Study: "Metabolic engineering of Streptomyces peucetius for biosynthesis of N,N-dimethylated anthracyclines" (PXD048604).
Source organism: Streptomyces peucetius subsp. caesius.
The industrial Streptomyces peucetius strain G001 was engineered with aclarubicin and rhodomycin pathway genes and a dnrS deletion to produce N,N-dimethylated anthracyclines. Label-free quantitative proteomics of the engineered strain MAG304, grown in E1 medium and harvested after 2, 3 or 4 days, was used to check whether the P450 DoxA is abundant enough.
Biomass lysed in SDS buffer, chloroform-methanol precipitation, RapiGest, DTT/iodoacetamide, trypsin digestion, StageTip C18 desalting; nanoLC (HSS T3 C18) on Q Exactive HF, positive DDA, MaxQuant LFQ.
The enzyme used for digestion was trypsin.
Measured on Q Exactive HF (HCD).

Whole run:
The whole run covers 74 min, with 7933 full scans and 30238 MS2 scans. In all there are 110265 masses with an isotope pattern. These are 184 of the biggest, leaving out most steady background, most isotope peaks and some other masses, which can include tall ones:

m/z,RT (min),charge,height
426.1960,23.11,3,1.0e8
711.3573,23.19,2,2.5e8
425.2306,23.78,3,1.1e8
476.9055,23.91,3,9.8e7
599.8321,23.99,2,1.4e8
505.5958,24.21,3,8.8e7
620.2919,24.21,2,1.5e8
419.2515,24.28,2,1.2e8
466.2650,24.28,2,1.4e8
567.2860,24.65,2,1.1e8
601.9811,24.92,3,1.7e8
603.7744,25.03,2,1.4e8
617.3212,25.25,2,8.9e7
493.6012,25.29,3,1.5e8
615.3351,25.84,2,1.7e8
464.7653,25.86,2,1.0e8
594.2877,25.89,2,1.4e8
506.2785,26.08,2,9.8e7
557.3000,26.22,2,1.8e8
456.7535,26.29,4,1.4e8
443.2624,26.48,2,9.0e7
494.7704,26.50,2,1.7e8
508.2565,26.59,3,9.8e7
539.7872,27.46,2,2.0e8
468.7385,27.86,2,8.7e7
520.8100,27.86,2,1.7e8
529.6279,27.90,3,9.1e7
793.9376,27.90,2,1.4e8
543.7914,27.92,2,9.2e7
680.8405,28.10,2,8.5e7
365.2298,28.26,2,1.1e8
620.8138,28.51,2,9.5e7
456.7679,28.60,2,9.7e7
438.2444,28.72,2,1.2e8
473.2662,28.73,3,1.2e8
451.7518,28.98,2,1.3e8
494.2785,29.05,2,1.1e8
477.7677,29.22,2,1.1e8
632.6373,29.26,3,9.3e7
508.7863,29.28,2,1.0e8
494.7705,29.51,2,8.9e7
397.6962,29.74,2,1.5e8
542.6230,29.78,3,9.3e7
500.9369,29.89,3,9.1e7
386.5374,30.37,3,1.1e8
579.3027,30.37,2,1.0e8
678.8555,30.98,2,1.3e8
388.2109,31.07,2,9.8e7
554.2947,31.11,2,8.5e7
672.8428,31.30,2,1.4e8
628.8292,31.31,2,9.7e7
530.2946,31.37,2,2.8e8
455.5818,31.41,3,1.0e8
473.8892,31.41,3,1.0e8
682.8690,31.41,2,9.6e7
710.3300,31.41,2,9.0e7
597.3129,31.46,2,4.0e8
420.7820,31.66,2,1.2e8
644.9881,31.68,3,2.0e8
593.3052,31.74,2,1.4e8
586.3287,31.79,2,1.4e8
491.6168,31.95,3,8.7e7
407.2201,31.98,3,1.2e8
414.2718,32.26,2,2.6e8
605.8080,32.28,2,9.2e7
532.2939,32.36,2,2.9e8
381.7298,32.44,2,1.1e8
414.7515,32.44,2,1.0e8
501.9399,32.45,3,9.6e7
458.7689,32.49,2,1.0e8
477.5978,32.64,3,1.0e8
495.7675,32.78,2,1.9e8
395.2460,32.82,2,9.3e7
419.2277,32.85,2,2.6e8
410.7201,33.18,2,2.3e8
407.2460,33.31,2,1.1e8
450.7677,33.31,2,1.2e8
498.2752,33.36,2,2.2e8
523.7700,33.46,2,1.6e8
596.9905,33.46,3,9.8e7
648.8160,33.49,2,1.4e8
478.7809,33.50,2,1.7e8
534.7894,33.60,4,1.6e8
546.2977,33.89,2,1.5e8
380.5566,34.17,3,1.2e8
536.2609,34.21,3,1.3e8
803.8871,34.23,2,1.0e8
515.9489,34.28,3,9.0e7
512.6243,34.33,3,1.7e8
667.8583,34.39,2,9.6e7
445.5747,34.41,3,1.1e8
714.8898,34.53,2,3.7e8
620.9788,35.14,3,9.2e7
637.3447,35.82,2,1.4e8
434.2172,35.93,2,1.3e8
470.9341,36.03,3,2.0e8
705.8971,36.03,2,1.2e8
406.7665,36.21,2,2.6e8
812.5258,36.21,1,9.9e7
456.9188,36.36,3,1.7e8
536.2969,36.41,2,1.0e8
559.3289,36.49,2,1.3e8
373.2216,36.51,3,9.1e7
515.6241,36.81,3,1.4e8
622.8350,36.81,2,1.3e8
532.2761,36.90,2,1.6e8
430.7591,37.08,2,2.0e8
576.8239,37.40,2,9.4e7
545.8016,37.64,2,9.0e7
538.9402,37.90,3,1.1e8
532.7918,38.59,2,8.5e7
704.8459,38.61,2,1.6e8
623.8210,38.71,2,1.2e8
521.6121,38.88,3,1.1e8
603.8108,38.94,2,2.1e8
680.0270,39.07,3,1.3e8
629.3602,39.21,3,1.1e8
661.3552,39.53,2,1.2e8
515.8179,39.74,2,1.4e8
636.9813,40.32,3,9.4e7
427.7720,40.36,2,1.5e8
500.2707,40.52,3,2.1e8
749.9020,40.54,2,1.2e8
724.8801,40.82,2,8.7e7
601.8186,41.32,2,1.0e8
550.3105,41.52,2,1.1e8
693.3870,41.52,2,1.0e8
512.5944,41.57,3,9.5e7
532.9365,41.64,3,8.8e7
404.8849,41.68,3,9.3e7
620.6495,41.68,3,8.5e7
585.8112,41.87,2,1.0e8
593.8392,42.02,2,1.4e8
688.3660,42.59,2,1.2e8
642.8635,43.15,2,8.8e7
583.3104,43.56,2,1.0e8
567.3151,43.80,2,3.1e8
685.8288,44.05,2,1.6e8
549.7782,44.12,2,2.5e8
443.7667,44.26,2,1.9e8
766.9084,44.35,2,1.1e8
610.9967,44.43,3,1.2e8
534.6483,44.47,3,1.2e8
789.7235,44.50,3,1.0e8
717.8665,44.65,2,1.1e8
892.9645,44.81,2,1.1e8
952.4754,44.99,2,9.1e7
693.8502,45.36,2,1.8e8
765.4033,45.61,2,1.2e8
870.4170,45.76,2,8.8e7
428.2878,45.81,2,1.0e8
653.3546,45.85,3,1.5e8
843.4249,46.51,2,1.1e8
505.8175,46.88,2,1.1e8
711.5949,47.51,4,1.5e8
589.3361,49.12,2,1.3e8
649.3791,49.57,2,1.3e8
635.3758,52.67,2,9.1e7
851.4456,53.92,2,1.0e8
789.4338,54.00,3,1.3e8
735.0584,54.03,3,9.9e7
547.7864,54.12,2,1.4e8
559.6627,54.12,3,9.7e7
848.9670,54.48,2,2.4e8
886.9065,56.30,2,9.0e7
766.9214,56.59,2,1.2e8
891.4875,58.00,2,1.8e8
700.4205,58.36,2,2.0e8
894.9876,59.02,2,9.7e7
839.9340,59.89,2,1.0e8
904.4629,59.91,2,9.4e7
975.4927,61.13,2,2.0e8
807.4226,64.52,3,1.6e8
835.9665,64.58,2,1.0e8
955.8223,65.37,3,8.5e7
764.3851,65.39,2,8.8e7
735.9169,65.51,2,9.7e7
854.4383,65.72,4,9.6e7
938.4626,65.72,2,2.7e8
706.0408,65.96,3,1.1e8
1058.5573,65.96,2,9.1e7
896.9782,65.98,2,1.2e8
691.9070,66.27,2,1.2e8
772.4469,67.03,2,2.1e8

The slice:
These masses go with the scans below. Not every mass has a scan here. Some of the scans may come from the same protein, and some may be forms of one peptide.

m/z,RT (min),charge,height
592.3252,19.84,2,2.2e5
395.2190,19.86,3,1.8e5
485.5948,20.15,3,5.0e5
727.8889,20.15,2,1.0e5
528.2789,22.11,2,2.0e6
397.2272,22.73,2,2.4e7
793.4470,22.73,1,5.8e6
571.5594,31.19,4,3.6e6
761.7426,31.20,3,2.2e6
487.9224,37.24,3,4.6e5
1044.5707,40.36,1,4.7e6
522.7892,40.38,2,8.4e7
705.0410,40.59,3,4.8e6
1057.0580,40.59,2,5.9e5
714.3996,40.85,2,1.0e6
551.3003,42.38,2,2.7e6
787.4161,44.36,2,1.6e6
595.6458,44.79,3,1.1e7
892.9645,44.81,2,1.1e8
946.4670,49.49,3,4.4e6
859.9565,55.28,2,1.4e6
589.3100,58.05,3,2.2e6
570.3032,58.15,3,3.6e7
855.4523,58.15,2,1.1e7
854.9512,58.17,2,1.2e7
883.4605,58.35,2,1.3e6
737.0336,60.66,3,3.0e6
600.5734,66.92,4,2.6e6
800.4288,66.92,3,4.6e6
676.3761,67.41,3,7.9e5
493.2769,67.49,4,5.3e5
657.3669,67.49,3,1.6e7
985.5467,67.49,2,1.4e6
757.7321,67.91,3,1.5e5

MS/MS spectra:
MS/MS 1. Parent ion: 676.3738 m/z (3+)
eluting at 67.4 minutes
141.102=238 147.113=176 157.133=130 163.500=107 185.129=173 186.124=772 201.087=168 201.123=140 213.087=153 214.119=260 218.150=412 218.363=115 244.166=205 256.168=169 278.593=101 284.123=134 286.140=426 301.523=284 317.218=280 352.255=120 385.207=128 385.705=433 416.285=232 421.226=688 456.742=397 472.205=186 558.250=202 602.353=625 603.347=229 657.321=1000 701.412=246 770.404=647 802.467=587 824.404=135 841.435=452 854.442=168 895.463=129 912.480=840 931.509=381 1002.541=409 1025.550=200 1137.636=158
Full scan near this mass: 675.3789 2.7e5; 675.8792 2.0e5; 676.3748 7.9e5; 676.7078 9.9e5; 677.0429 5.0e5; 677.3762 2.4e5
Assignments:
  147.113 y1 +K
  218.150 y2 +A
  317.218 y3 +V
  416.285 y4 +V
  602.353 y6 +GE
  701.412 y7 +V
  802.467 y8 +T
  931.509 y9 +E
  1002.541 y10 +A
  186.124 b1 +(+57.02)-K
  558.250 b5
  657.321 b6 +V
  770.404 b7 +L
  385.705 b7 2+
  841.435 b8 +A
  421.226 b8 2+
  912.480 b9 +A
  456.742 b9 2+
  1025.550 b10 +L
  201.123 y2-NH3
  284.123 b2-NH3
  824.404 b8-NH3
  895.463 b9-NH3
  157.133 int LA-CO
  185.129 int LA
  201.087 int AE
  286.140 int DAV
  385.207 int ALAE
Hits:
#1 (+57.02)-KDADAVLAALAETVGEVVAK: 0.50
#2 K(+57.02)DADAVLAALAETVGEVVAK: 0.35
The site of the modification is ambiguous.

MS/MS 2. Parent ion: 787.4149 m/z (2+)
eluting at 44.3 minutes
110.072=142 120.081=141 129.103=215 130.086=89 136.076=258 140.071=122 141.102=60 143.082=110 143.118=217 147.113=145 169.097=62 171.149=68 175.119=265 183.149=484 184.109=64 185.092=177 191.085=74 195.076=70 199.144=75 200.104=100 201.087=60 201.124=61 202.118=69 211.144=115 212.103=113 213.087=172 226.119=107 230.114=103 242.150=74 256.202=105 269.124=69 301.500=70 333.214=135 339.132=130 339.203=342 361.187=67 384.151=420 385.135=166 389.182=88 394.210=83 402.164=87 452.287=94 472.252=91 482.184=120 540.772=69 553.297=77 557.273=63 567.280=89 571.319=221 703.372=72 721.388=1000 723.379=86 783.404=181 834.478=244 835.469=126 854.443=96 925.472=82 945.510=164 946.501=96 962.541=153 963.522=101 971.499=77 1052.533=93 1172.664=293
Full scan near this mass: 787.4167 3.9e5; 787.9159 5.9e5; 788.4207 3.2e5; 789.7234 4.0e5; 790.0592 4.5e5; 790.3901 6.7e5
Assignments:
  147.113 y1 +K
  333.214 y3 +SV
  553.297 y5 +GY
  721.388 y7 +PA
  834.478 y8 +I
  962.541 y9 +Q
  1172.664 y11 +PI
  723.379 y14 2+ +TGD
  230.114 b2 +QT
  402.164 b4 +GD
  129.103 y1-H2O
  130.086 y1-NH3
  703.372 y7-H2O
  945.510 y9-NH3
  212.103 b2-H2O
  213.087 b2-NH3
  269.124 b3-H2O
  384.151 b4-H2O
  385.135 b4-NH3
  482.184 b5-NH3
  202.118 a2
  141.102 int PA-CO
  169.097 int PA
  183.149 int PI-CO
  211.144 int PI
  226.119 int PAG
  242.150 int IQ
  339.203 int PIQ
  389.182 int PAGY
  452.287 int PIQI
  136.076 imm. Y
Hits:
#1 QTGDPIQIPAGYSVK: 0.99

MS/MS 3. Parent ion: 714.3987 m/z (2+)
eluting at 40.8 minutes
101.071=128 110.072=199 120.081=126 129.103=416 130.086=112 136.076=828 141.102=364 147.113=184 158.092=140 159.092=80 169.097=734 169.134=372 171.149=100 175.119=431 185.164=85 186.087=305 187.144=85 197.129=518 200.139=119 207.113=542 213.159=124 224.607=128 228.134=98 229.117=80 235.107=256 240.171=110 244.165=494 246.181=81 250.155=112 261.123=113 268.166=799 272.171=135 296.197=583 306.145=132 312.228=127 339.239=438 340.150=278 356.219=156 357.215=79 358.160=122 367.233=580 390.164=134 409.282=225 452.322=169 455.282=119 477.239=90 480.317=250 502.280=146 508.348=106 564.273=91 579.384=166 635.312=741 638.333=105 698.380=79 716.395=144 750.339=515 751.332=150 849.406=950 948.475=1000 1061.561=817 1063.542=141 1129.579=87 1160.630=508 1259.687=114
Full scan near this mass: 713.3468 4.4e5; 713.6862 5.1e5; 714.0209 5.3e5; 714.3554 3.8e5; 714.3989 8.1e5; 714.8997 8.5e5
Assignments:
  175.119 y1 +R
  477.239 y4 +SQS
  564.273 y5 +S
  635.312 y6 +A
  750.339 y7 +D
  849.406 y8 +V
  948.475 y9 +V
  1061.561 y10 +L
  1160.630 y11 +V
  1259.687 y12 +V
  169.097 b2 +AP
  268.166 b3 +V
  367.233 b4 +V
  480.317 b5 +L
  579.384 b6 +V
  158.092 y1-NH3
  250.155 b3-H2O
  141.102 a2
  240.171 a3
  339.239 a4
  452.322 a5
  169.134 int PV-CO
  185.164 int VL-CO
  197.129 int PV
  213.159 int VL
  296.197 int PVV
  312.228 int VVL
  390.164 int SSQS
  409.282 int PVVL
  508.348 int PVVLV
  101.071 imm. Q
Hits:
#1 APVVLVVDASSQSR: 0.99

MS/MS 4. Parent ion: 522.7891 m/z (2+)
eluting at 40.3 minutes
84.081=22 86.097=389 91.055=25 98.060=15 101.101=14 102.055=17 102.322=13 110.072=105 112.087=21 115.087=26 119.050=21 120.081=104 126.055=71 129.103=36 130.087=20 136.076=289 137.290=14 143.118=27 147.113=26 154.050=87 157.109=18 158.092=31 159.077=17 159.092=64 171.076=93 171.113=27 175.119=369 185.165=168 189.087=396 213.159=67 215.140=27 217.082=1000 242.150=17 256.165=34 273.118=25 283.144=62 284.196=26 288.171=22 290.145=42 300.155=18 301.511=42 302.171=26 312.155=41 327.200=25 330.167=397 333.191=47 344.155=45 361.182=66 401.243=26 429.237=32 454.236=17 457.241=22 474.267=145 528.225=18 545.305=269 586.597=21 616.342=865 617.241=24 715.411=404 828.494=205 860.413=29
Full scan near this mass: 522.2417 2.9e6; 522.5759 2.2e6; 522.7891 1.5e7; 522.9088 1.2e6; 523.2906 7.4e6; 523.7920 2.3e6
Assignments:
  175.119 y1 +R
  290.145 y2 +D
  361.182 y3 +A
  474.267 y4 +L
  545.305 y5 +A
  616.342 y6 +A
  715.411 y7 +V
  828.494 y8 +L
  217.082 b2 +SE
  330.167 b3 +L
  429.237 b4 +V
  157.109 y1-H2O
  158.092 y1-NH3
  273.118 y2-NH3
  344.155 y3-NH3
  457.241 y4-NH3
  312.155 b3-H2O
  189.087 a2
  302.171 a3
  401.243 a4
  143.118 int VA-CO
  171.113 int VA
  185.165 int LV-CO
  213.159 int LV
  242.150 int VAA
  256.165 int AAL
  284.196 int LVA
  300.155 int LAD
  327.200 int AALA
  86.097 imm. L/I
  102.055 imm. E
  112.087 imm. R-NH3
Hits:
#1 SELVAALADR: 0.99

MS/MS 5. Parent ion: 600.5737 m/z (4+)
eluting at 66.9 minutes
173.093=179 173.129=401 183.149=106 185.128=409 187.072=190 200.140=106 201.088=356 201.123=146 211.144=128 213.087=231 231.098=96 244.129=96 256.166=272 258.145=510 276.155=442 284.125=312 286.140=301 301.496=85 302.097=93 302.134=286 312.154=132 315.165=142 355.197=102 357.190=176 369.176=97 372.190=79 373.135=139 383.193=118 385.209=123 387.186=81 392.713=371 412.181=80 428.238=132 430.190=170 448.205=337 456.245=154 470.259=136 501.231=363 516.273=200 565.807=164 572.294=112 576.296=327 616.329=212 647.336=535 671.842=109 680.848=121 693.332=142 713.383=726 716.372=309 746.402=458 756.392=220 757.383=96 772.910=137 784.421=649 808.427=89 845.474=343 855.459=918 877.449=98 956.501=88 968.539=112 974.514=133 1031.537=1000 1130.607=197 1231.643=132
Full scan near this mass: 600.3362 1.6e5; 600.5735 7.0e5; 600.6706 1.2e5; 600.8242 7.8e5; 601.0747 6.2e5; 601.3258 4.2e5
Assignments:
  276.155 y2 +EK
  448.205 y4 +GD
  576.296 y5 +K
  647.336 y6 +A
  746.402 y7 +V
  845.474 y8 +V
  974.514 y9 +E
  1031.537 y10 +G
  516.273 y10 2+
  1130.607 y11 +V
  565.807 y11 2+
  1231.643 y12 +T
  616.329 y12 2+
  680.848 y13 2+ +E
  716.372 y14 2+ +A
  772.910 y15 2+ +L
  808.427 y16 2+ +A
  244.129 b2 +KD
  315.165 b3 +A
  430.190 b4 +D
  501.231 b5 +A
  713.383 b7 +VL
  357.190 b7 2+
  784.421 b8 +A
  392.713 b8 2+
  855.459 b9 +A
  428.238 b9 2+
  968.539 b10 +L
  258.145 y2-H2O
  956.501 y9-H2O
  671.842 y13-H2O 2+
  412.181 b4-H2O
  173.093 int AE-CO
  173.129 int TV-CO
  185.128 int LA
  187.072 int DA
  200.140 int AK
  201.088 int AE
  201.123 int TV
  213.087 int ET-H2O
  231.098 int ET
  256.166 int LAA
  284.125 int AET-H2O
  286.140 int DAV
  302.097 int DAD
  302.134 int AET
  372.190 int AKGD
  373.135 int DADA
  385.209 int ALAE
  387.186 int ETVG
Hits:
#1 KDADAVLAALAETVGEVVAKGDEK: 0.99

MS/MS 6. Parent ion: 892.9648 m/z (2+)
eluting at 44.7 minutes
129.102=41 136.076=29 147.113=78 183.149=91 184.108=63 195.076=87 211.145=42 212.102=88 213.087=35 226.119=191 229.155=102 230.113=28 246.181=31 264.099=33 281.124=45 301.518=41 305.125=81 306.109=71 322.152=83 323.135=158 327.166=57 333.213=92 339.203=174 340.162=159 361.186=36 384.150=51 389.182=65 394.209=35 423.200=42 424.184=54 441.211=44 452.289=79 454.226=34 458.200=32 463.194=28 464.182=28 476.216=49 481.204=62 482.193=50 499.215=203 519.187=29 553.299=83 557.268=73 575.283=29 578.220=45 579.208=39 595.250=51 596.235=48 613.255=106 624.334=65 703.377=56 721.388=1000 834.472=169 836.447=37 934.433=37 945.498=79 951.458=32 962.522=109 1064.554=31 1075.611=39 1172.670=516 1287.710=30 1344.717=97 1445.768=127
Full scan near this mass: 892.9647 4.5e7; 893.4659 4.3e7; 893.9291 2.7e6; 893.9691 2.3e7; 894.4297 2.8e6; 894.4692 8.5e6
Relative to scan 2, this peptide measures about 211.10 Da heavier. The peaks in common include scan 2's y1, y3, y5, y7, y8, y9 and y11. Moved by the same mass: scan 2's b2 to 441.211 (b4 here), b4 to 613.255 (b6 here).
Assignments:
  147.113 y1 +K
  246.181 y2 +V
  333.213 y3 +S
  553.299 y5 +GY
  624.334 y6 +A
  721.388 y7 +P
  834.472 y8 +I
  962.522 y9 +Q
  1075.611 y10 +I
  1172.670 y11 +P
  1287.710 y12 +D
  1344.717 y13 +G
  1445.768 y14 +T
  212.102 b2 +NP
  340.162 b3 +Q
  441.211 b4 +T
  613.255 b6 +GD
  951.458 b9 +PIQ
  129.102 y1-H2O
  229.155 y2-NH3
  703.377 y7-H2O
  945.498 y9-NH3
  195.076 b2-NH3
  322.152 b3-H2O
  323.135 b3-NH3
  423.200 b4-H2O
  424.184 b4-NH3
  481.204 b5-NH3
  595.250 b6-H2O
  596.235 b6-NH3
  934.433 b9-NH3
  184.108 a2
  183.149 int PI-CO
  211.145 int PI
  213.087 int DP
  226.119 int PQ
  230.113 int QT
  327.166 int PQT
  339.203 int PIQ
  389.182 int PAGY
  452.289 int PIQI
  454.226 int DPIQ
  476.216 int PAGYS
  499.215 int PQTGD
  575.283 int PAGYSV
  136.076 imm. Y
Hits:
#1 NPQTGDPIQIPAGYSVK: 0.99

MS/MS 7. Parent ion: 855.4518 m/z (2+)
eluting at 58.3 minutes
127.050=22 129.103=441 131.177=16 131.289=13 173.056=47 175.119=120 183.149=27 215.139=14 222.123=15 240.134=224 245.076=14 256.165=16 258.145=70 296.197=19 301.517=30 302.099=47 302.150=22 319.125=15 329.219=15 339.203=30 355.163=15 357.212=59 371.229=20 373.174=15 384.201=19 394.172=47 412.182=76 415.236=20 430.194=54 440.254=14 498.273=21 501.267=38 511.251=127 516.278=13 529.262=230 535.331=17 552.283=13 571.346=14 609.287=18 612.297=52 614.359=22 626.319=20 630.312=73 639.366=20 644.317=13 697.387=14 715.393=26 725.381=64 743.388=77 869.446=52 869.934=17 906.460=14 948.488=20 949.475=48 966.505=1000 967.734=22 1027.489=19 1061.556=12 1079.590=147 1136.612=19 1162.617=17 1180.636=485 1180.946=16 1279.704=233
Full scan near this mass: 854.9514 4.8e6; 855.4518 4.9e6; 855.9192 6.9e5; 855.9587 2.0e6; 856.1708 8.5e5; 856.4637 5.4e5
Assignments:
  175.119 y1 +R
  552.283 y4 +TFE
  869.446 y7 +GFL
  966.505 y8 +P
  1079.590 y9 +I
  1180.636 y10 +T
  1279.704 y11 +V
  173.056 b2 +GD
  302.099 b3 +E
  430.194 b4 +K
  529.262 b5 +V
  630.312 b6 +T
  743.388 b7 +I
  948.488 y8-H2O
  949.475 y8-NH3
  1162.617 y10-H2O
  412.182 b4-H2O
  511.251 b5-H2O
  612.297 b6-H2O
  725.381 b7-H2O
  501.267 a5
  215.139 int TI
  240.134 int EK-H2O
  245.076 int DE
  258.145 int EK
  302.150 int PGF
  329.219 int KVT
  339.203 int EKV-H2O
  355.163 int DEK-H2O
  357.212 int EKV
  373.174 int DEK
  415.236 int IPGF
Hits:
#1 GDEKVTIPGFLTFER as its M+1 isotope: 0.99

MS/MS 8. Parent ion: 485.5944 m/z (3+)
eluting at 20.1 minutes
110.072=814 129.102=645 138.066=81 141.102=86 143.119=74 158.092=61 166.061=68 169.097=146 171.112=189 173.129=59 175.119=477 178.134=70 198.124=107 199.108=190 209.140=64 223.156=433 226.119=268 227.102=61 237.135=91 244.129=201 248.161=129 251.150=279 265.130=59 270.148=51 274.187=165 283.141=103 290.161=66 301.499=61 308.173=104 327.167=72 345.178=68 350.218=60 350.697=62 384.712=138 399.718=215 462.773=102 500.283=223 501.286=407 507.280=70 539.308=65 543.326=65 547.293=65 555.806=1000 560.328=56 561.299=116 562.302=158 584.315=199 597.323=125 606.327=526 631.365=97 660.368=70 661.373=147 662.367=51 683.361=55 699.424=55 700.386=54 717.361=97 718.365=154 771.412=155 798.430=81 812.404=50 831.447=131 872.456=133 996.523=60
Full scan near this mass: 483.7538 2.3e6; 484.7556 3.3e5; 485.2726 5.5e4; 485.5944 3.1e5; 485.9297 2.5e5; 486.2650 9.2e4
Assignments:
  175.119 y1 +R
  700.386 y6
  350.697 y6 2+
  507.280 y9 2+ +ALE
  555.806 y10 2+ +P
  606.327 y11 2+ +T
  244.129 b2 +N(+0.98)K
  345.178 b3 +T
  158.092 y1-NH3
  539.308 y4-NH3
  683.361 y6-NH3
  996.523 y9-NH3
  547.293 y10-NH3 2+
  597.323 y11-H2O 2+
  661.373 y12-H2O 2+
  226.119 b2-H2O
  227.102 b2-NH3
  327.167 b3-H2O
  270.148 int TPA
Hits:
#1 N(+0.98)KTPALEGSPQRR: 0.98

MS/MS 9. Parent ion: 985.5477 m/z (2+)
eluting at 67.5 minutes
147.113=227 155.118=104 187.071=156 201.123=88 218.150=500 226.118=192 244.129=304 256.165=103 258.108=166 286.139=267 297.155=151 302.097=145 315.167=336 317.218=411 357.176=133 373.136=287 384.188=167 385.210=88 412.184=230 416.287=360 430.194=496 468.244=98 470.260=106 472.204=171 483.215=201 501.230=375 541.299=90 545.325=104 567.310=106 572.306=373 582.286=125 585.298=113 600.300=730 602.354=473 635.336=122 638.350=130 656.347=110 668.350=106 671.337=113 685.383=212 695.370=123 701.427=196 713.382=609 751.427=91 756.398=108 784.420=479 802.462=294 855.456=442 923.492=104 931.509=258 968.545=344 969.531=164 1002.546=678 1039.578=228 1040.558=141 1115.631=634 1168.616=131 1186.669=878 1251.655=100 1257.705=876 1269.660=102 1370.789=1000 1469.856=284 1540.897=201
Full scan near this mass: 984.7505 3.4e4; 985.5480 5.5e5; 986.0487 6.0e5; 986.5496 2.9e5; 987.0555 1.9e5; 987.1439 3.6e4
Against scan 5, this peptide measures about 429.18 Da lighter. Shared peaks include that scan's b2, b3, b4, b5, b7, b8, b9 and b10. Shifted by that mass: scan 5's y5 to 147.113 (y1 here), y6 to 218.150 (y2 here), y7 to 317.218 (y3 here), y8 to 416.287 (y4 here), y9 to 545.325 (y5 here).
Assignments:
  147.113 y1 +K
  218.150 y2 +A
  317.218 y3 +V
  416.287 y4 +V
  545.325 y5 +E
  602.354 y6 +G
  802.462 y8 +TV
  931.509 y9 +E
  1002.546 y10 +A
  1115.631 y11 +L
  1186.669 y12 +A
  1257.705 y13 +A
  1370.789 y14 +L
  1469.856 y15 +V
  1540.897 y16 +A
  244.129 b2 +KD
  315.167 b3 +A
  430.194 b4 +D
  501.230 b5 +A
  600.300 b6 +V
  713.382 b7 +L
  784.420 b8 +A
  855.456 b9 +A
  968.545 b10 +L
  1039.578 b11 +A
  1168.616 b12 +E
  1269.660 b13 +T
  635.336 b13 2+
  201.123 y2-NH3
  226.118 b2-H2O
  297.155 b3-H2O
  412.184 b4-H2O
  483.215 b5-H2O
  582.286 b6-H2O
  695.370 b7-H2O
  1251.655 b13-H2O
  572.306 a6
  685.383 a7
  187.071 int DA
  256.165 int LAA
  258.108 int ADA
  286.139 int DAV
  302.097 int DAD
  357.176 int ADAV
  373.136 int DADA
  385.210 int ALAE
Hits:
#1 KDADAVLAALAETVGEVVAK: 0.99

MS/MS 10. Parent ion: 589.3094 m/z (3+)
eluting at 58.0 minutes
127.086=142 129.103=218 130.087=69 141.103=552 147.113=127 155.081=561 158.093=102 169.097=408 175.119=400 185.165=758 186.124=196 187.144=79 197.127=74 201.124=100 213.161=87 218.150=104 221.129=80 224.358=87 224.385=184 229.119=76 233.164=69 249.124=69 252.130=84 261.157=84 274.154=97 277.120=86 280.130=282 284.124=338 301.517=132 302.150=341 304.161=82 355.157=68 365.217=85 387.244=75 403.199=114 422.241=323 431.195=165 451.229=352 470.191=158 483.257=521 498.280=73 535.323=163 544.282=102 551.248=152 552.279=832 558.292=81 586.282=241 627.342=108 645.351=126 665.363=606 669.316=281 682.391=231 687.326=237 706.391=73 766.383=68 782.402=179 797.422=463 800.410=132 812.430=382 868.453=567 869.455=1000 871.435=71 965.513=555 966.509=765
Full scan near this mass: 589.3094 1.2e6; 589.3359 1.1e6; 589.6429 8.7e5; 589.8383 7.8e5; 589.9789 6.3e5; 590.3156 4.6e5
Assignments:
  175.119 y1 +R
  304.161 y2 +E
  451.229 y3 +F
  552.279 y4 +T
  665.363 y5 +L
  812.430 y6 +F
  869.455 y7 +G
  966.509 y8 +P
  797.422 y13 2+
  586.282 b5
  687.326 b6 +T
  800.410 b7 +I
  158.093 y1-NH3
  470.191 b4-NH3
  669.316 b6-H2O
  782.402 b7-H2O
  558.292 a5
  127.086 int PG-CO
  155.081 int PG
  201.124 int VT
  221.129 int TF-CO
  249.124 int TF
  277.120 int FE
  302.150 int PGF
Hits:
#1 GDEK(+57.02)VTIPGFLTFER: 0.35
#2 (+57.02)-GDEKVTIPGFLTFER: 0.30
#3 GDE(+57.02)KVTIPGFLTFER: 0.05
The site of the modification is ambiguous.

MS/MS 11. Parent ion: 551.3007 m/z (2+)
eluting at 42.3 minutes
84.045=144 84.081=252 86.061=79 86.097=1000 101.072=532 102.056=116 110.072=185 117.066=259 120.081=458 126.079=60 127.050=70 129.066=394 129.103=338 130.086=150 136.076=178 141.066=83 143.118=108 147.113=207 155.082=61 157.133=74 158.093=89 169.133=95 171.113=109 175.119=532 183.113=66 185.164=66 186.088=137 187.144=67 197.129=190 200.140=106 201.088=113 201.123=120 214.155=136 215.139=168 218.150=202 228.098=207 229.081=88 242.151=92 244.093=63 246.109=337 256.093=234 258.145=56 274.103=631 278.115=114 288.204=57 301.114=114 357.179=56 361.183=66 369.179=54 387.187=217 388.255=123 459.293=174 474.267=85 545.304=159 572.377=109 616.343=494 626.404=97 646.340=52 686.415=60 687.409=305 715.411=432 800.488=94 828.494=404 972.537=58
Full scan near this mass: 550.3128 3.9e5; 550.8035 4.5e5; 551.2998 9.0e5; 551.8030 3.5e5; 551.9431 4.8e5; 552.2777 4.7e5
Relative to scan 4, the neutral mass is about 57.02 Da heavier. The peaks in common include that scan's y1, y3, y4, y5, y6, y7 and y8. Shifted by that mass: that scan's b2 to 274.103, b3 to 387.187.
Assignments:
  175.119 y1 +R
  361.183 y3 +AD
  474.267 y4 +L
  545.304 y5 +A
  616.343 y6 +A
  715.411 y7 +V
  828.494 y8 +L
  274.103 b2 +(+57.02)-SE
  387.187 b3 +L
  158.093 y1-NH3
  256.093 b2-H2O
  369.179 b3-H2O
  117.066 a1
  246.109 a2
  143.118 int VA-CO
  171.113 int VA
  242.151 int VAA
  84.045 imm. E-H2O
  86.097 imm. L/I
  102.056 imm. E
Hits:
#1 (+57.02)-SELVAALADR: 0.50
#2 SE(+57.02)LVAALADR: 0.20
The site of the modification is ambiguous.

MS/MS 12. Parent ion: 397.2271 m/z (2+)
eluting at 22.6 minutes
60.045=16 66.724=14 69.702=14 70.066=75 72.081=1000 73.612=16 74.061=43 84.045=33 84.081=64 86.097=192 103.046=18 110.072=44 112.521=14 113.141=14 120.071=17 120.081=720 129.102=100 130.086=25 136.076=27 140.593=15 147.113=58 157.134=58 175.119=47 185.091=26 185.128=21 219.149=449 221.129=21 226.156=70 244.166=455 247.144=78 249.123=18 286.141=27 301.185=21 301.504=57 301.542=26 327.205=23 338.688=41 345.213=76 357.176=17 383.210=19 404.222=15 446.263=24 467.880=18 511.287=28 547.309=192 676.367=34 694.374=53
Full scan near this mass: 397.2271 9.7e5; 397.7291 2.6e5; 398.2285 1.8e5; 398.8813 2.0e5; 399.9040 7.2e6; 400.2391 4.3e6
Assignments:
  147.113 y1 +K
  244.166 y2 +P
  345.213 y3 +T
  446.263 y4 +T
  547.309 y5 +T
  694.374 y6 +F
  247.144 b2 +VF
  129.102 y1-H2O
  130.086 y1-NH3
  226.156 y2-H2O
  327.205 y3-H2O
  676.367 y6-H2O
  338.688 y6-H2O 2+
  219.149 a2
  221.129 int FT-CO
  249.123 int FT
  70.066 imm. P
  72.081 imm. V
  74.061 imm. T
  84.081 imm. K-NH3
  120.081 imm. F
Hits:
#1 VFTTTPK: 0.99

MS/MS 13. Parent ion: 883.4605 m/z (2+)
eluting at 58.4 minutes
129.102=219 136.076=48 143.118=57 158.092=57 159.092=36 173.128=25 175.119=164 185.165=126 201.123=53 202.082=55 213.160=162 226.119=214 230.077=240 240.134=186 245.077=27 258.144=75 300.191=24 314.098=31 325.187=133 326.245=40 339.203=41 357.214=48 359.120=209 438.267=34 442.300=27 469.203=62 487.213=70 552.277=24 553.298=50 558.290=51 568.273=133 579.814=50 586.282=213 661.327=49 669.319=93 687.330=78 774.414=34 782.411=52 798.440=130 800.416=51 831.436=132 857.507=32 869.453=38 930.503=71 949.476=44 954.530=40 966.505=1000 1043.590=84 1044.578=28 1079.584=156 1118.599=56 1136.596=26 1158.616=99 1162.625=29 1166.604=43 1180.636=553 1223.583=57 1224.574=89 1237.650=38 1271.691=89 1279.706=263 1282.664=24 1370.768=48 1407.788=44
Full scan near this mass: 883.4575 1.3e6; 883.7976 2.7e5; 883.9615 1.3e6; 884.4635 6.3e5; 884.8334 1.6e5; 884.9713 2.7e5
Assignments:
  175.119 y1 +R
  552.277 y4 +TFE
  869.453 y7 +GFL
  966.505 y8 +P
  1079.584 y9 +I
  1180.636 y10 +T
  1279.706 y11 +V
  1407.788 y12 +K
  230.077 b2 +(+57.02)-GD
  359.120 b3 +E
  487.213 b4 +K
  586.282 b5 +V
  687.330 b6 +T
  800.416 b7 +I
  158.092 y1-NH3
  949.476 y8-NH3
  1162.625 y10-H2O
  469.203 b4-H2O
  568.273 b5-H2O
  669.319 b6-H2O
  782.411 b7-H2O
  202.082 a2
  558.290 a5
  173.128 int VT-CO
  201.123 int VT
  240.134 int EK-H2O
  245.077 int DE
  258.144 int EK
  339.203 int EKV-H2O
  357.214 int EKV
  442.300 int KVTI
Hits:
#1 (+57.02)-GDEKVTIPGFLTFER: 0.70

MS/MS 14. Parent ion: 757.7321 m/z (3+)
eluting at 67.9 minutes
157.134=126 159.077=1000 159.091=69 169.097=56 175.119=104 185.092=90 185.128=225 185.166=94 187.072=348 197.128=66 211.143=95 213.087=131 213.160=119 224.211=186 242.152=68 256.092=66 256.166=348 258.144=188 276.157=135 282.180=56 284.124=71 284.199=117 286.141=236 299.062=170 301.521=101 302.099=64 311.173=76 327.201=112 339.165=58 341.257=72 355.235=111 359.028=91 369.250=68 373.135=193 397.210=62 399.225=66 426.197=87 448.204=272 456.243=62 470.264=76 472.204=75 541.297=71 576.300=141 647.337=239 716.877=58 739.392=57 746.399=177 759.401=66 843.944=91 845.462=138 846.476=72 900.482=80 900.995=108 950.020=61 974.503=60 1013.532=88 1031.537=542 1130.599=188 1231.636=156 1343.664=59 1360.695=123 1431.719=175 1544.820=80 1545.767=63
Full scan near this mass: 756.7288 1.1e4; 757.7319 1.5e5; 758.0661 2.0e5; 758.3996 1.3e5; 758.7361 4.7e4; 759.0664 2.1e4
Relative to scan 5, this peptide measures about 128.09 Da lighter. Shared peaks include that scan's y5, y6, y7, y8, y9, y10, y11 and y12. Moved by the same mass: that scan's b3 to 187.072 (b2 here), b4 to 302.099 (b3 here), b5 to 373.135 (b4 here).
Assignments:
  276.157 y2 +EK
  448.204 y4 +GD
  576.300 y5 +K
  647.337 y6 +A
  746.399 y7 +V
  845.462 y8 +V
  974.503 y9 +E
  1031.537 y10 +G
  1130.599 y11 +V
  1231.636 y12 +T
  1360.695 y13 +E
  1431.719 y14 +A
  1544.820 y15 +L
  843.944 y17 2+ +AA
  900.482 y18 2+ +L
  950.020 y19 2+ +V
  187.072 b2 +DA
  302.099 b3 +D
  373.135 b4 +A
  472.204 b5 +V
  258.144 y2-H2O
  1013.532 y10-H2O
  1343.664 y13-NH3
  159.077 a2
  157.134 int LA-CO
  185.128 int LA
  185.166 int VL-CO
  213.160 int VL
  256.166 int LAA
  284.199 int AVL
  286.141 int DAV
  327.201 int AALA
  355.235 int AVLA
  369.250 int LAAL
  399.225 int DAVL
Hits:
#1 DADAVLAALAETVGEVVAKGDEK: 0.99

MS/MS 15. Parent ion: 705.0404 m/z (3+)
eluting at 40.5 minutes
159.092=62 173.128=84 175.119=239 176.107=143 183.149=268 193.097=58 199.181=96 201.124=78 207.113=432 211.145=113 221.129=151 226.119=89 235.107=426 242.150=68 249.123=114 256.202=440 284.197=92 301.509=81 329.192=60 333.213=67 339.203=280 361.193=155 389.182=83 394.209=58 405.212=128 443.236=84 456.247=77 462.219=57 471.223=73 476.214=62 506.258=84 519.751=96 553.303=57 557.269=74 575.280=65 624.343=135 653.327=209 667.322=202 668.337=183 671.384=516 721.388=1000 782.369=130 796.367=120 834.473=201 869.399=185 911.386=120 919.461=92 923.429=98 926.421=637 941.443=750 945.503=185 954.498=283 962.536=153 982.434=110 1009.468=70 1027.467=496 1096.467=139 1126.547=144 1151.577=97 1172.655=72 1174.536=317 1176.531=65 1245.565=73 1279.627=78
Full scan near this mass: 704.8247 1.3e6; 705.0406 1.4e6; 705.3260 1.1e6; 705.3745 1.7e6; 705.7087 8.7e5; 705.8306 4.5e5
Against scan 6, this peptide measures about 328.18 Da heavier. Shared peaks include scan 6's y3, y5, y6, y7, y8, y9 and y11. Moved by the same mass: scan 6's b3 to 668.337 (b6 here), b6 to 941.443 (b9 here), b9 to 1279.627 (b12 here).
Assignments:
  333.213 y3 +SVK
  553.303 y5 +GY
  624.343 y6 +A
  721.388 y7 +P
  361.193 y7 2+
  834.473 y8 +I
  962.536 y9 +Q
  1172.655 y11 +PI
  329.192 b3 +TAR
  443.236 b4 +N
  668.337 b6 +PQ
  941.443 b9 +TGD
  471.223 b9 2+
  519.751 b10 2+ +P
  1151.577 b11 +I
  1279.627 b12 +Q
  945.503 y9-NH3
  923.429 b9-H2O
  462.219 b9-H2O 2+
  226.119 int PAG
  339.203 int PIQ
  389.182 int PAGY
  476.214 int PAGYS
  575.280 int PAGYSV
Hits:
#1 TARNPQTGDPIQIPAGYSVK: 0.99
Probable co-eluting peptide: YAFTGSEFTTER/2 at m/z 704.82, with y1 175.119, b2 235.107, y3 405.212, y4 506.258, y5 653.327, y6 782.369, y7 869.399, y8 926.421, y9 1027.467, y10 1174.536

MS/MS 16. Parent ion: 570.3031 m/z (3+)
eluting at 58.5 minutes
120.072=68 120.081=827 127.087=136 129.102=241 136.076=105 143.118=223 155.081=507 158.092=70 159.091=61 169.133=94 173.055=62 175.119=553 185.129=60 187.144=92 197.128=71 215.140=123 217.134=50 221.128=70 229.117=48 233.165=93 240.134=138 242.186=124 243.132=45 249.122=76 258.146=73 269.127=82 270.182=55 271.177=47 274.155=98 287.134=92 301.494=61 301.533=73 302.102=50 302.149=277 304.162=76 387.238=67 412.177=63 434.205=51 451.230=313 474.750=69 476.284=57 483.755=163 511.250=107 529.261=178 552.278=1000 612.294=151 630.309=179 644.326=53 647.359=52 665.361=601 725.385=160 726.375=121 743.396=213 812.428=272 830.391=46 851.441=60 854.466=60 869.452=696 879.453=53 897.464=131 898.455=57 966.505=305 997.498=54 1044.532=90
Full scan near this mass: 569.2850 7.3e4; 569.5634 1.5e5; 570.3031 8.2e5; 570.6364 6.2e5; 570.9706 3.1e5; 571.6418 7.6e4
Assignments:
  175.119 y1 +R
  304.162 y2 +E
  451.230 y3 +F
  552.278 y4 +T
  665.361 y5 +L
  812.428 y6 +F
  869.452 y7 +G
  966.505 y8 +P
  483.755 y8 2+
  173.055 b2 +GD
  302.102 b3 +E
  529.261 b5 +KV
  630.309 b6 +T
  743.396 b7 +I
  897.464 b9 +PG
  1044.532 b10 +F
  158.092 y1-NH3
  287.134 y2-NH3
  434.205 y3-NH3
  851.441 y7-H2O
  474.750 y8-H2O 2+
  511.250 b5-H2O
  612.294 b6-H2O
  725.385 b7-H2O
  879.453 b9-H2O
  127.087 int PG-CO
  155.081 int PG
  187.144 int TI-CO
  197.128 int TI-H2O
  215.140 int TI
  221.128 int TF-CO
  240.134 int EK-H2O
  249.122 int TF
  258.146 int EK
  302.149 int PGF
  120.081 imm. F
Hits:
#1 GDEKVTIPGFLTFER: 0.99

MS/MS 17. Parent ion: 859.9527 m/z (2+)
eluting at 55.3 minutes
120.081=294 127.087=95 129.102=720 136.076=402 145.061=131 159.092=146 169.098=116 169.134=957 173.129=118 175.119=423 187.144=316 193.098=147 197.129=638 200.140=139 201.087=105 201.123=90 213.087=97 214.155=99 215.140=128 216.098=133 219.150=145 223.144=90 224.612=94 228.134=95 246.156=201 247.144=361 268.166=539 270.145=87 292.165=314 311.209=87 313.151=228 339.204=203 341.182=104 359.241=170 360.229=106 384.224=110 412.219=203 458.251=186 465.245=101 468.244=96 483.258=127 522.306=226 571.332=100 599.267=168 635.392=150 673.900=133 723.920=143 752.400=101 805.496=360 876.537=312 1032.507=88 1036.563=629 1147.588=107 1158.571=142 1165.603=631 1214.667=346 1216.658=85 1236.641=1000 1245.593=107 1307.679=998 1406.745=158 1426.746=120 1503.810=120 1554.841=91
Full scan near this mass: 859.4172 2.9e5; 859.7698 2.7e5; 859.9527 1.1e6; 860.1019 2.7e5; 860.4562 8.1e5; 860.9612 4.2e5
Assignments:
  175.119 y1 +R
  246.156 y2 +A
  359.241 y3 +L
  522.306 y4 +Y
  635.392 y5 +L
  805.496 y7 +GL
  876.537 y8 +A
  1036.563 y9 +C(+57.02)
  1165.603 y10 +E
  1236.641 y11 +A
  1307.679 y12 +A
  1406.745 y13 +V
  1503.810 y14 +P
  752.400 y14 2+
  145.061 b2 +SG
  216.098 b3 +A
  313.151 b4 +P
  412.219 b5 +V
  483.258 b6 +A
  1147.588 y10-H2O
  465.245 b6-H2O
  384.224 a5
  169.098 int AP
  169.134 int PV-CO
  197.129 int PV
  201.087 int AE
  268.166 int APV
  339.204 int APVA
  468.244 int PVAAE
  136.076 imm. Y
Hits:
#1 SGAPVAAEC(+57.02)AGLLYLAR: 0.99

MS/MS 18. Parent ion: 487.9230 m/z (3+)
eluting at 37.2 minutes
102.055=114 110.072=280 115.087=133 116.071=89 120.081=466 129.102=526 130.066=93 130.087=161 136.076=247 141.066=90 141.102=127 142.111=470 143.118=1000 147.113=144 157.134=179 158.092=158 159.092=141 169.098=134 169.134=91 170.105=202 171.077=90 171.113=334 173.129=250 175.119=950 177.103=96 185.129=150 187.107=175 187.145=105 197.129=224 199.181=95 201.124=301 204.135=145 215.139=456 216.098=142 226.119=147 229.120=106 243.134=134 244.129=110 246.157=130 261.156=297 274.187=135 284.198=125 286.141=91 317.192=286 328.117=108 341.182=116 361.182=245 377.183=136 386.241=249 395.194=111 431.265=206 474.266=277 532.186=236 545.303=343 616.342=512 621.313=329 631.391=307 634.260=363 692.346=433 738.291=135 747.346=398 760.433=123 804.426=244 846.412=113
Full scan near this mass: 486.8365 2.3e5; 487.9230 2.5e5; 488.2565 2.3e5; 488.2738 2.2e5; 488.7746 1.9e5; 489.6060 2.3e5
Against scan 4, this peptide measures about 417.18 Da heavier. Shared peaks include scan 4's y1, y3, y4, y5 and y6. Moved by the same mass: scan 4's b2 to 634.260 (b5 here), b3 to 747.346 (b6 here), b4 to 846.412 (b7 here).
Assignments:
  175.119 y1 +R
  361.182 y3 +AD
  474.266 y4 +L
  545.303 y5 +A
  616.342 y6 +A
  634.260 b5
  747.346 b6 +L
  846.412 b7 +V
  158.092 y1-NH3
  284.198 int LVA
  102.055 imm. E
Hits:
#1 M(+15.99)NRSELVAALADR: 0.99

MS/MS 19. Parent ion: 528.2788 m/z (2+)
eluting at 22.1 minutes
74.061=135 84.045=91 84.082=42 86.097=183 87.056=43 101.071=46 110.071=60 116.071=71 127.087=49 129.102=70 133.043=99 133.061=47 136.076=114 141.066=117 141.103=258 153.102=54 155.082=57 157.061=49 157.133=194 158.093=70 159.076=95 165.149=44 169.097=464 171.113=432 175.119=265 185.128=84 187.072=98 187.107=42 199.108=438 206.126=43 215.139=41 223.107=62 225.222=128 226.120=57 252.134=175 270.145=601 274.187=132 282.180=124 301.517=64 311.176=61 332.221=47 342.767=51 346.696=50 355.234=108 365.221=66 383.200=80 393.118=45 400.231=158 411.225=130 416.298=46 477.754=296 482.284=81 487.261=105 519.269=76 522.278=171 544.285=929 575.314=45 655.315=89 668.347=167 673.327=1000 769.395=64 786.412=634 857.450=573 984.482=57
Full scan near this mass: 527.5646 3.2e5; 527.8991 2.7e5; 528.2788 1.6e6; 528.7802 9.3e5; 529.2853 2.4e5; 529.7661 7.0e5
Assignments:
  175.119 y1 +R
  400.231 y3 +PQ
  487.261 y4 +S
  544.285 y5 +G
  673.327 y6 +E
  786.412 y7 +L
  857.450 y8 +A
  477.754 y9 2+ +P
  199.108 b2 +TP
  270.145 b3 +A
  158.093 y1-NH3
  655.315 y6-H2O
  252.134 b3-H2O
  365.221 b4-H2O
  74.061 a1
  171.113 a2
  519.269 p-H2O 2+
  141.103 int PA-CO
  157.133 int AL-CO
  159.076 int EG-CO
  169.097 int PA
  185.128 int AL
  187.072 int EG
  226.120 int PQ
  282.180 int PAL
  411.225 int PALE
  84.045 imm. E-H2O
  86.097 imm. L/I
  101.071 imm. Q
Hits:
#1 TPALEGSPQR: 0.99

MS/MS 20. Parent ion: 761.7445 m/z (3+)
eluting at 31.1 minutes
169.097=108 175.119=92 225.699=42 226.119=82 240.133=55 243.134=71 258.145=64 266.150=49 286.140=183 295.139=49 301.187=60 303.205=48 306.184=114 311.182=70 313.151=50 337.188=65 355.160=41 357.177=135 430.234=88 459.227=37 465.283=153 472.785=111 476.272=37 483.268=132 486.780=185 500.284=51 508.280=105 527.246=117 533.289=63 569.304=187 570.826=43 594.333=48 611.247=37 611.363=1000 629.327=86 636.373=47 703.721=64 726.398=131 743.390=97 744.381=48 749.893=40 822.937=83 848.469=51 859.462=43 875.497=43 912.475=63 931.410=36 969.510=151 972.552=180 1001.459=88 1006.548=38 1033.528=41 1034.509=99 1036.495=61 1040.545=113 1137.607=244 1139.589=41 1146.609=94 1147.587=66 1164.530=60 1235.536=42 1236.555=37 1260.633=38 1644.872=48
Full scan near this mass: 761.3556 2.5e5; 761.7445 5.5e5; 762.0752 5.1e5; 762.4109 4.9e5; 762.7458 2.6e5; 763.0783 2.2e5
Assignments:
  301.187 y3 +PGK
  611.363 y6 +PGR
  306.184 y6 2+
  726.398 y7 +D
  969.510 y10 +GSV
  1040.545 y11 +A
  1137.607 y12 +P
  569.304 y12 2+
  1644.872 y17
  822.937 y17 2+
  1006.548 y21 2+
  703.721 y22 3+ +P
  1033.528 b11
  1146.609 b12 +L
  594.333 y6-NH3
  226.119 int PAG
  240.133 int PAA
  266.150 int PPA
  311.182 int PGR
  313.151 int PAGS
  337.188 int PPAA
  465.283 int PPAAK
  508.280 int PPAEL
  527.246 int PAGSVD
Hits:
#1 SSPPAAKPPAELPAGSVDPGRPGK: 0.90

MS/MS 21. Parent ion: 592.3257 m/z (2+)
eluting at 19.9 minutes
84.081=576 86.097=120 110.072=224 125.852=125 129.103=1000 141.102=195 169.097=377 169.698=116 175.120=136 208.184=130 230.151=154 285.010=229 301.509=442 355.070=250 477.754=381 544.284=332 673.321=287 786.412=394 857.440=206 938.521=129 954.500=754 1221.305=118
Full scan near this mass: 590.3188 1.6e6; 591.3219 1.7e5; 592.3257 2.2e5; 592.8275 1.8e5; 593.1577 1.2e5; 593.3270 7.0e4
Compared with scan 19, the neutral mass is about 128.09 Da heavier. Shared peaks include scan 19's y1, y5, y6, y7, y8 and y9 2+.
Assignments:
  175.120 y1 +R
  544.284 y5
  673.321 y6 +E
  786.412 y7 +L
  857.440 y8 +A
  954.500 y9 +P
  477.754 y9 2+
  230.151 b2 +KT
  141.102 int PA-CO
  169.097 int PA
  84.081 imm. K-NH3
  86.097 imm. L/I
Hits:
#1 KTPALEGSPQR: 0.99

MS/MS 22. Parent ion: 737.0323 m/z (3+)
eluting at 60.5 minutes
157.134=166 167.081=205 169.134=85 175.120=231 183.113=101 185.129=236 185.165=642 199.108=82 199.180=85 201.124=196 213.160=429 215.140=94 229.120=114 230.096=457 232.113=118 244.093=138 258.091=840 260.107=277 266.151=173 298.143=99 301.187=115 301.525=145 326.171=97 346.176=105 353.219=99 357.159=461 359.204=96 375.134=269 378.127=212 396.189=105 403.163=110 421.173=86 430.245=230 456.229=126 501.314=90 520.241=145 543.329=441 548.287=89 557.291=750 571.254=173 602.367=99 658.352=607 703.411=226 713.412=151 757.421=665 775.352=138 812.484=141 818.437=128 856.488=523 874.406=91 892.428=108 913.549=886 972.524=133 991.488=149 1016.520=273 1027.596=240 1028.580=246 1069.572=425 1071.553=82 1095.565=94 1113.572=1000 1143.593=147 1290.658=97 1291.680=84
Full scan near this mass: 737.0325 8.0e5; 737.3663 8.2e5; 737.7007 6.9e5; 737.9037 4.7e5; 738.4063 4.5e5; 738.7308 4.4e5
Assignments: none made
Hits: unassigned

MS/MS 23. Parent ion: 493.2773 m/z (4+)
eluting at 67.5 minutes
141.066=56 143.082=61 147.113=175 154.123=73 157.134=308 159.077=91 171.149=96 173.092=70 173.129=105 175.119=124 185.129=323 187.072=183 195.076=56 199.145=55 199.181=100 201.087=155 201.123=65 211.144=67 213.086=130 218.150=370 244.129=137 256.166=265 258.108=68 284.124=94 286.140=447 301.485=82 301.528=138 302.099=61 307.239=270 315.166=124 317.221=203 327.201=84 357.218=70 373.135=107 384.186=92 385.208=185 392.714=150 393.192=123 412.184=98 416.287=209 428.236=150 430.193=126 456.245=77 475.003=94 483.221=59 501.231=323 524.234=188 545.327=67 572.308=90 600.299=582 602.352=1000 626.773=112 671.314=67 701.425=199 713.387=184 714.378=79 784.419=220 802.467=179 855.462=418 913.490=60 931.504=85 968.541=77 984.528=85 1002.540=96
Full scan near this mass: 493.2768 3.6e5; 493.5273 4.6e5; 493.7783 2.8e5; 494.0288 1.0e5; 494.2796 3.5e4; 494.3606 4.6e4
The same neutral mass as scan 9, at another charge and at about the same time. Recurring here: scan 9's y2, y3, y4, y5, y6, y8, y9 and y10.
Assignments:
  147.113 y1 +K
  218.150 y2 +A
  317.221 y3 +V
  416.287 y4 +V
  545.327 y5 +E
  602.352 y6 +G
  701.425 y7 +V
  802.467 y8 +T
  931.504 y9 +E
  1002.540 y10 +A
  244.129 b2 +KD
  315.166 b3 +A
  430.193 b4 +D
  501.231 b5 +A
  600.299 b6 +V
  713.387 b7 +L
  784.419 b8 +A
  392.714 b8 2+
  855.462 b9 +A
  428.236 b9 2+
  968.541 b10 +L
  201.123 y2-NH3
  913.490 y9-H2O
  984.528 y10-H2O
  412.184 b4-H2O
  483.221 b5-H2O
  572.308 a6
  143.082 int AA
  157.134 int LA-CO
  159.077 int DA-CO
  171.149 int VV-CO
  173.092 int AE-CO
  185.129 int LA
  187.072 int DA
  199.145 int VV
  201.087 int AE
  256.166 int LAA
  258.108 int ADA
  286.140 int DAV
  302.099 int DAD
  327.201 int AALA
  373.135 int DADA
  385.208 int ALAE
Hits:
#1 KDADAVLAALAETVGEVVAK: 0.99

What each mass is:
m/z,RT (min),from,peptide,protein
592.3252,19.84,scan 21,KTPALEGSPQR,rpsL
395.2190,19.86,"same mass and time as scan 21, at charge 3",KTPALEGSPQR,rpsL
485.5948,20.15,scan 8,N(+0.98)KTPALEGSPQRR,rpsL
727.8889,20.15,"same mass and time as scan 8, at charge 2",N(+0.98)KTPALEGSPQRR,rpsL
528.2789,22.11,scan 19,TPALEGSPQR,rpsL
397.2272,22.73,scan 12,VFTTTPK,rpsL
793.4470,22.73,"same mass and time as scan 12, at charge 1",VFTTTPK,rpsL
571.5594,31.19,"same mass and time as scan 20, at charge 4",SSPPAAKPPAELPAGSVDPGRPGK,-
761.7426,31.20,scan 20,SSPPAAKPPAELPAGSVDPGRPGK,-
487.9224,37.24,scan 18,M(+15.99)NRSELVAALADR,HU family DNA-binding protein (A0ABY6I5X0)
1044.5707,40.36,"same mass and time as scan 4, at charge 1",SELVAALADR,HU family DNA-binding protein (A0ABY6I5X0)
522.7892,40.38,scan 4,SELVAALADR,HU family DNA-binding protein (A0ABY6I5X0)
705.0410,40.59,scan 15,TARNPQTGDPIQIPAGYSVK,HU family DNA-binding protein (A0ABY6I5X0)
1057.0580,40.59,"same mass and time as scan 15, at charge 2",TARNPQTGDPIQIPAGYSVK,HU family DNA-binding protein (A0ABY6I5X0)
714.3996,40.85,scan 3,APVVLVVDASSQSR,cobB
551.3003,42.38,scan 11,(+57.02)-SELVAALADR (uncertain),"HU family DNA-binding protein (A0ABY6I5X0), if the peptide is right"
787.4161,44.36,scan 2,QTGDPIQIPAGYSVK,HU family DNA-binding protein (A0ABY6I5X0)
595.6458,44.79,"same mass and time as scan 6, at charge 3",NPQTGDPIQIPAGYSVK,HU family DNA-binding protein (A0ABY6I5X0)
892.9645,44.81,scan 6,NPQTGDPIQIPAGYSVK,HU family DNA-binding protein (A0ABY6I5X0)
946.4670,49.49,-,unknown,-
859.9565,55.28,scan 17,SGAPVAAEC(+57.02)AGLLYLAR,cobB
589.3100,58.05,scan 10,GDEK(+57.02)VTIPGFLTFER (only a guess),"HU family DNA-binding protein (A0ABY6I5X0), if the peptide is right"
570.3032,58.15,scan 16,GDEKVTIPGFLTFER,HU family DNA-binding protein (A0ABY6I5X0)
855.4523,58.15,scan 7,GDEKVTIPGFLTFER as its M+1 isotope,HU family DNA-binding protein (A0ABY6I5X0)
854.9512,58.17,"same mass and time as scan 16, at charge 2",GDEKVTIPGFLTFER,HU family DNA-binding protein (A0ABY6I5X0)
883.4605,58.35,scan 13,(+57.02)-GDEKVTIPGFLTFER (uncertain),"HU family DNA-binding protein (A0ABY6I5X0), if the peptide is right"
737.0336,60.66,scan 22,unknown,-
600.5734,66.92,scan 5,KDADAVLAALAETVGEVVAKGDEK,HU family DNA-binding protein (A0ABY6I5X0)
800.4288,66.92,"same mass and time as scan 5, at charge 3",KDADAVLAALAETVGEVVAKGDEK,HU family DNA-binding protein (A0ABY6I5X0)
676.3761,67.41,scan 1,(+57.02)-KDADAVLAALAETVGEVVAK (site uncertain),HU family DNA-binding protein (A0ABY6I5X0)
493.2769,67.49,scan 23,KDADAVLAALAETVGEVVAK,HU family DNA-binding protein (A0ABY6I5X0)
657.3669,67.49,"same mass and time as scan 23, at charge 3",KDADAVLAALAETVGEVVAK,HU family DNA-binding protein (A0ABY6I5X0)
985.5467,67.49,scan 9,KDADAVLAALAETVGEVVAK,HU family DNA-binding protein (A0ABY6I5X0)
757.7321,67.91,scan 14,DADAVLAALAETVGEVVAKGDEK,HU family DNA-binding protein (A0ABY6I5X0)

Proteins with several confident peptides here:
- Scans 1, 2, 4, 5, 6, 7, 9, 14, 15, 16, 18 and 23: 9 peptides of HU family DNA-binding protein (OGH68_13450, A0ABY6I5X0). These scans cover residues 1-13, 19-53 and 60-79 of its 93 residues. Scans 10, 11 and 13 may belong here too.
- Scans 3 and 17: 2 peptides of Hydrogenobyrinate a,c-diamide synthase (cobB, A0ABY6I389). These scans cover residues 114-127 and 343-359 of its 464 residues.
- Scans 8, 12, 19 and 21: 4 peptides of Small ribosomal subunit protein uS12 (rpsL, A0ABY6ICX0). These scans cover residues 19-31 and 37-43 of its 123 residues.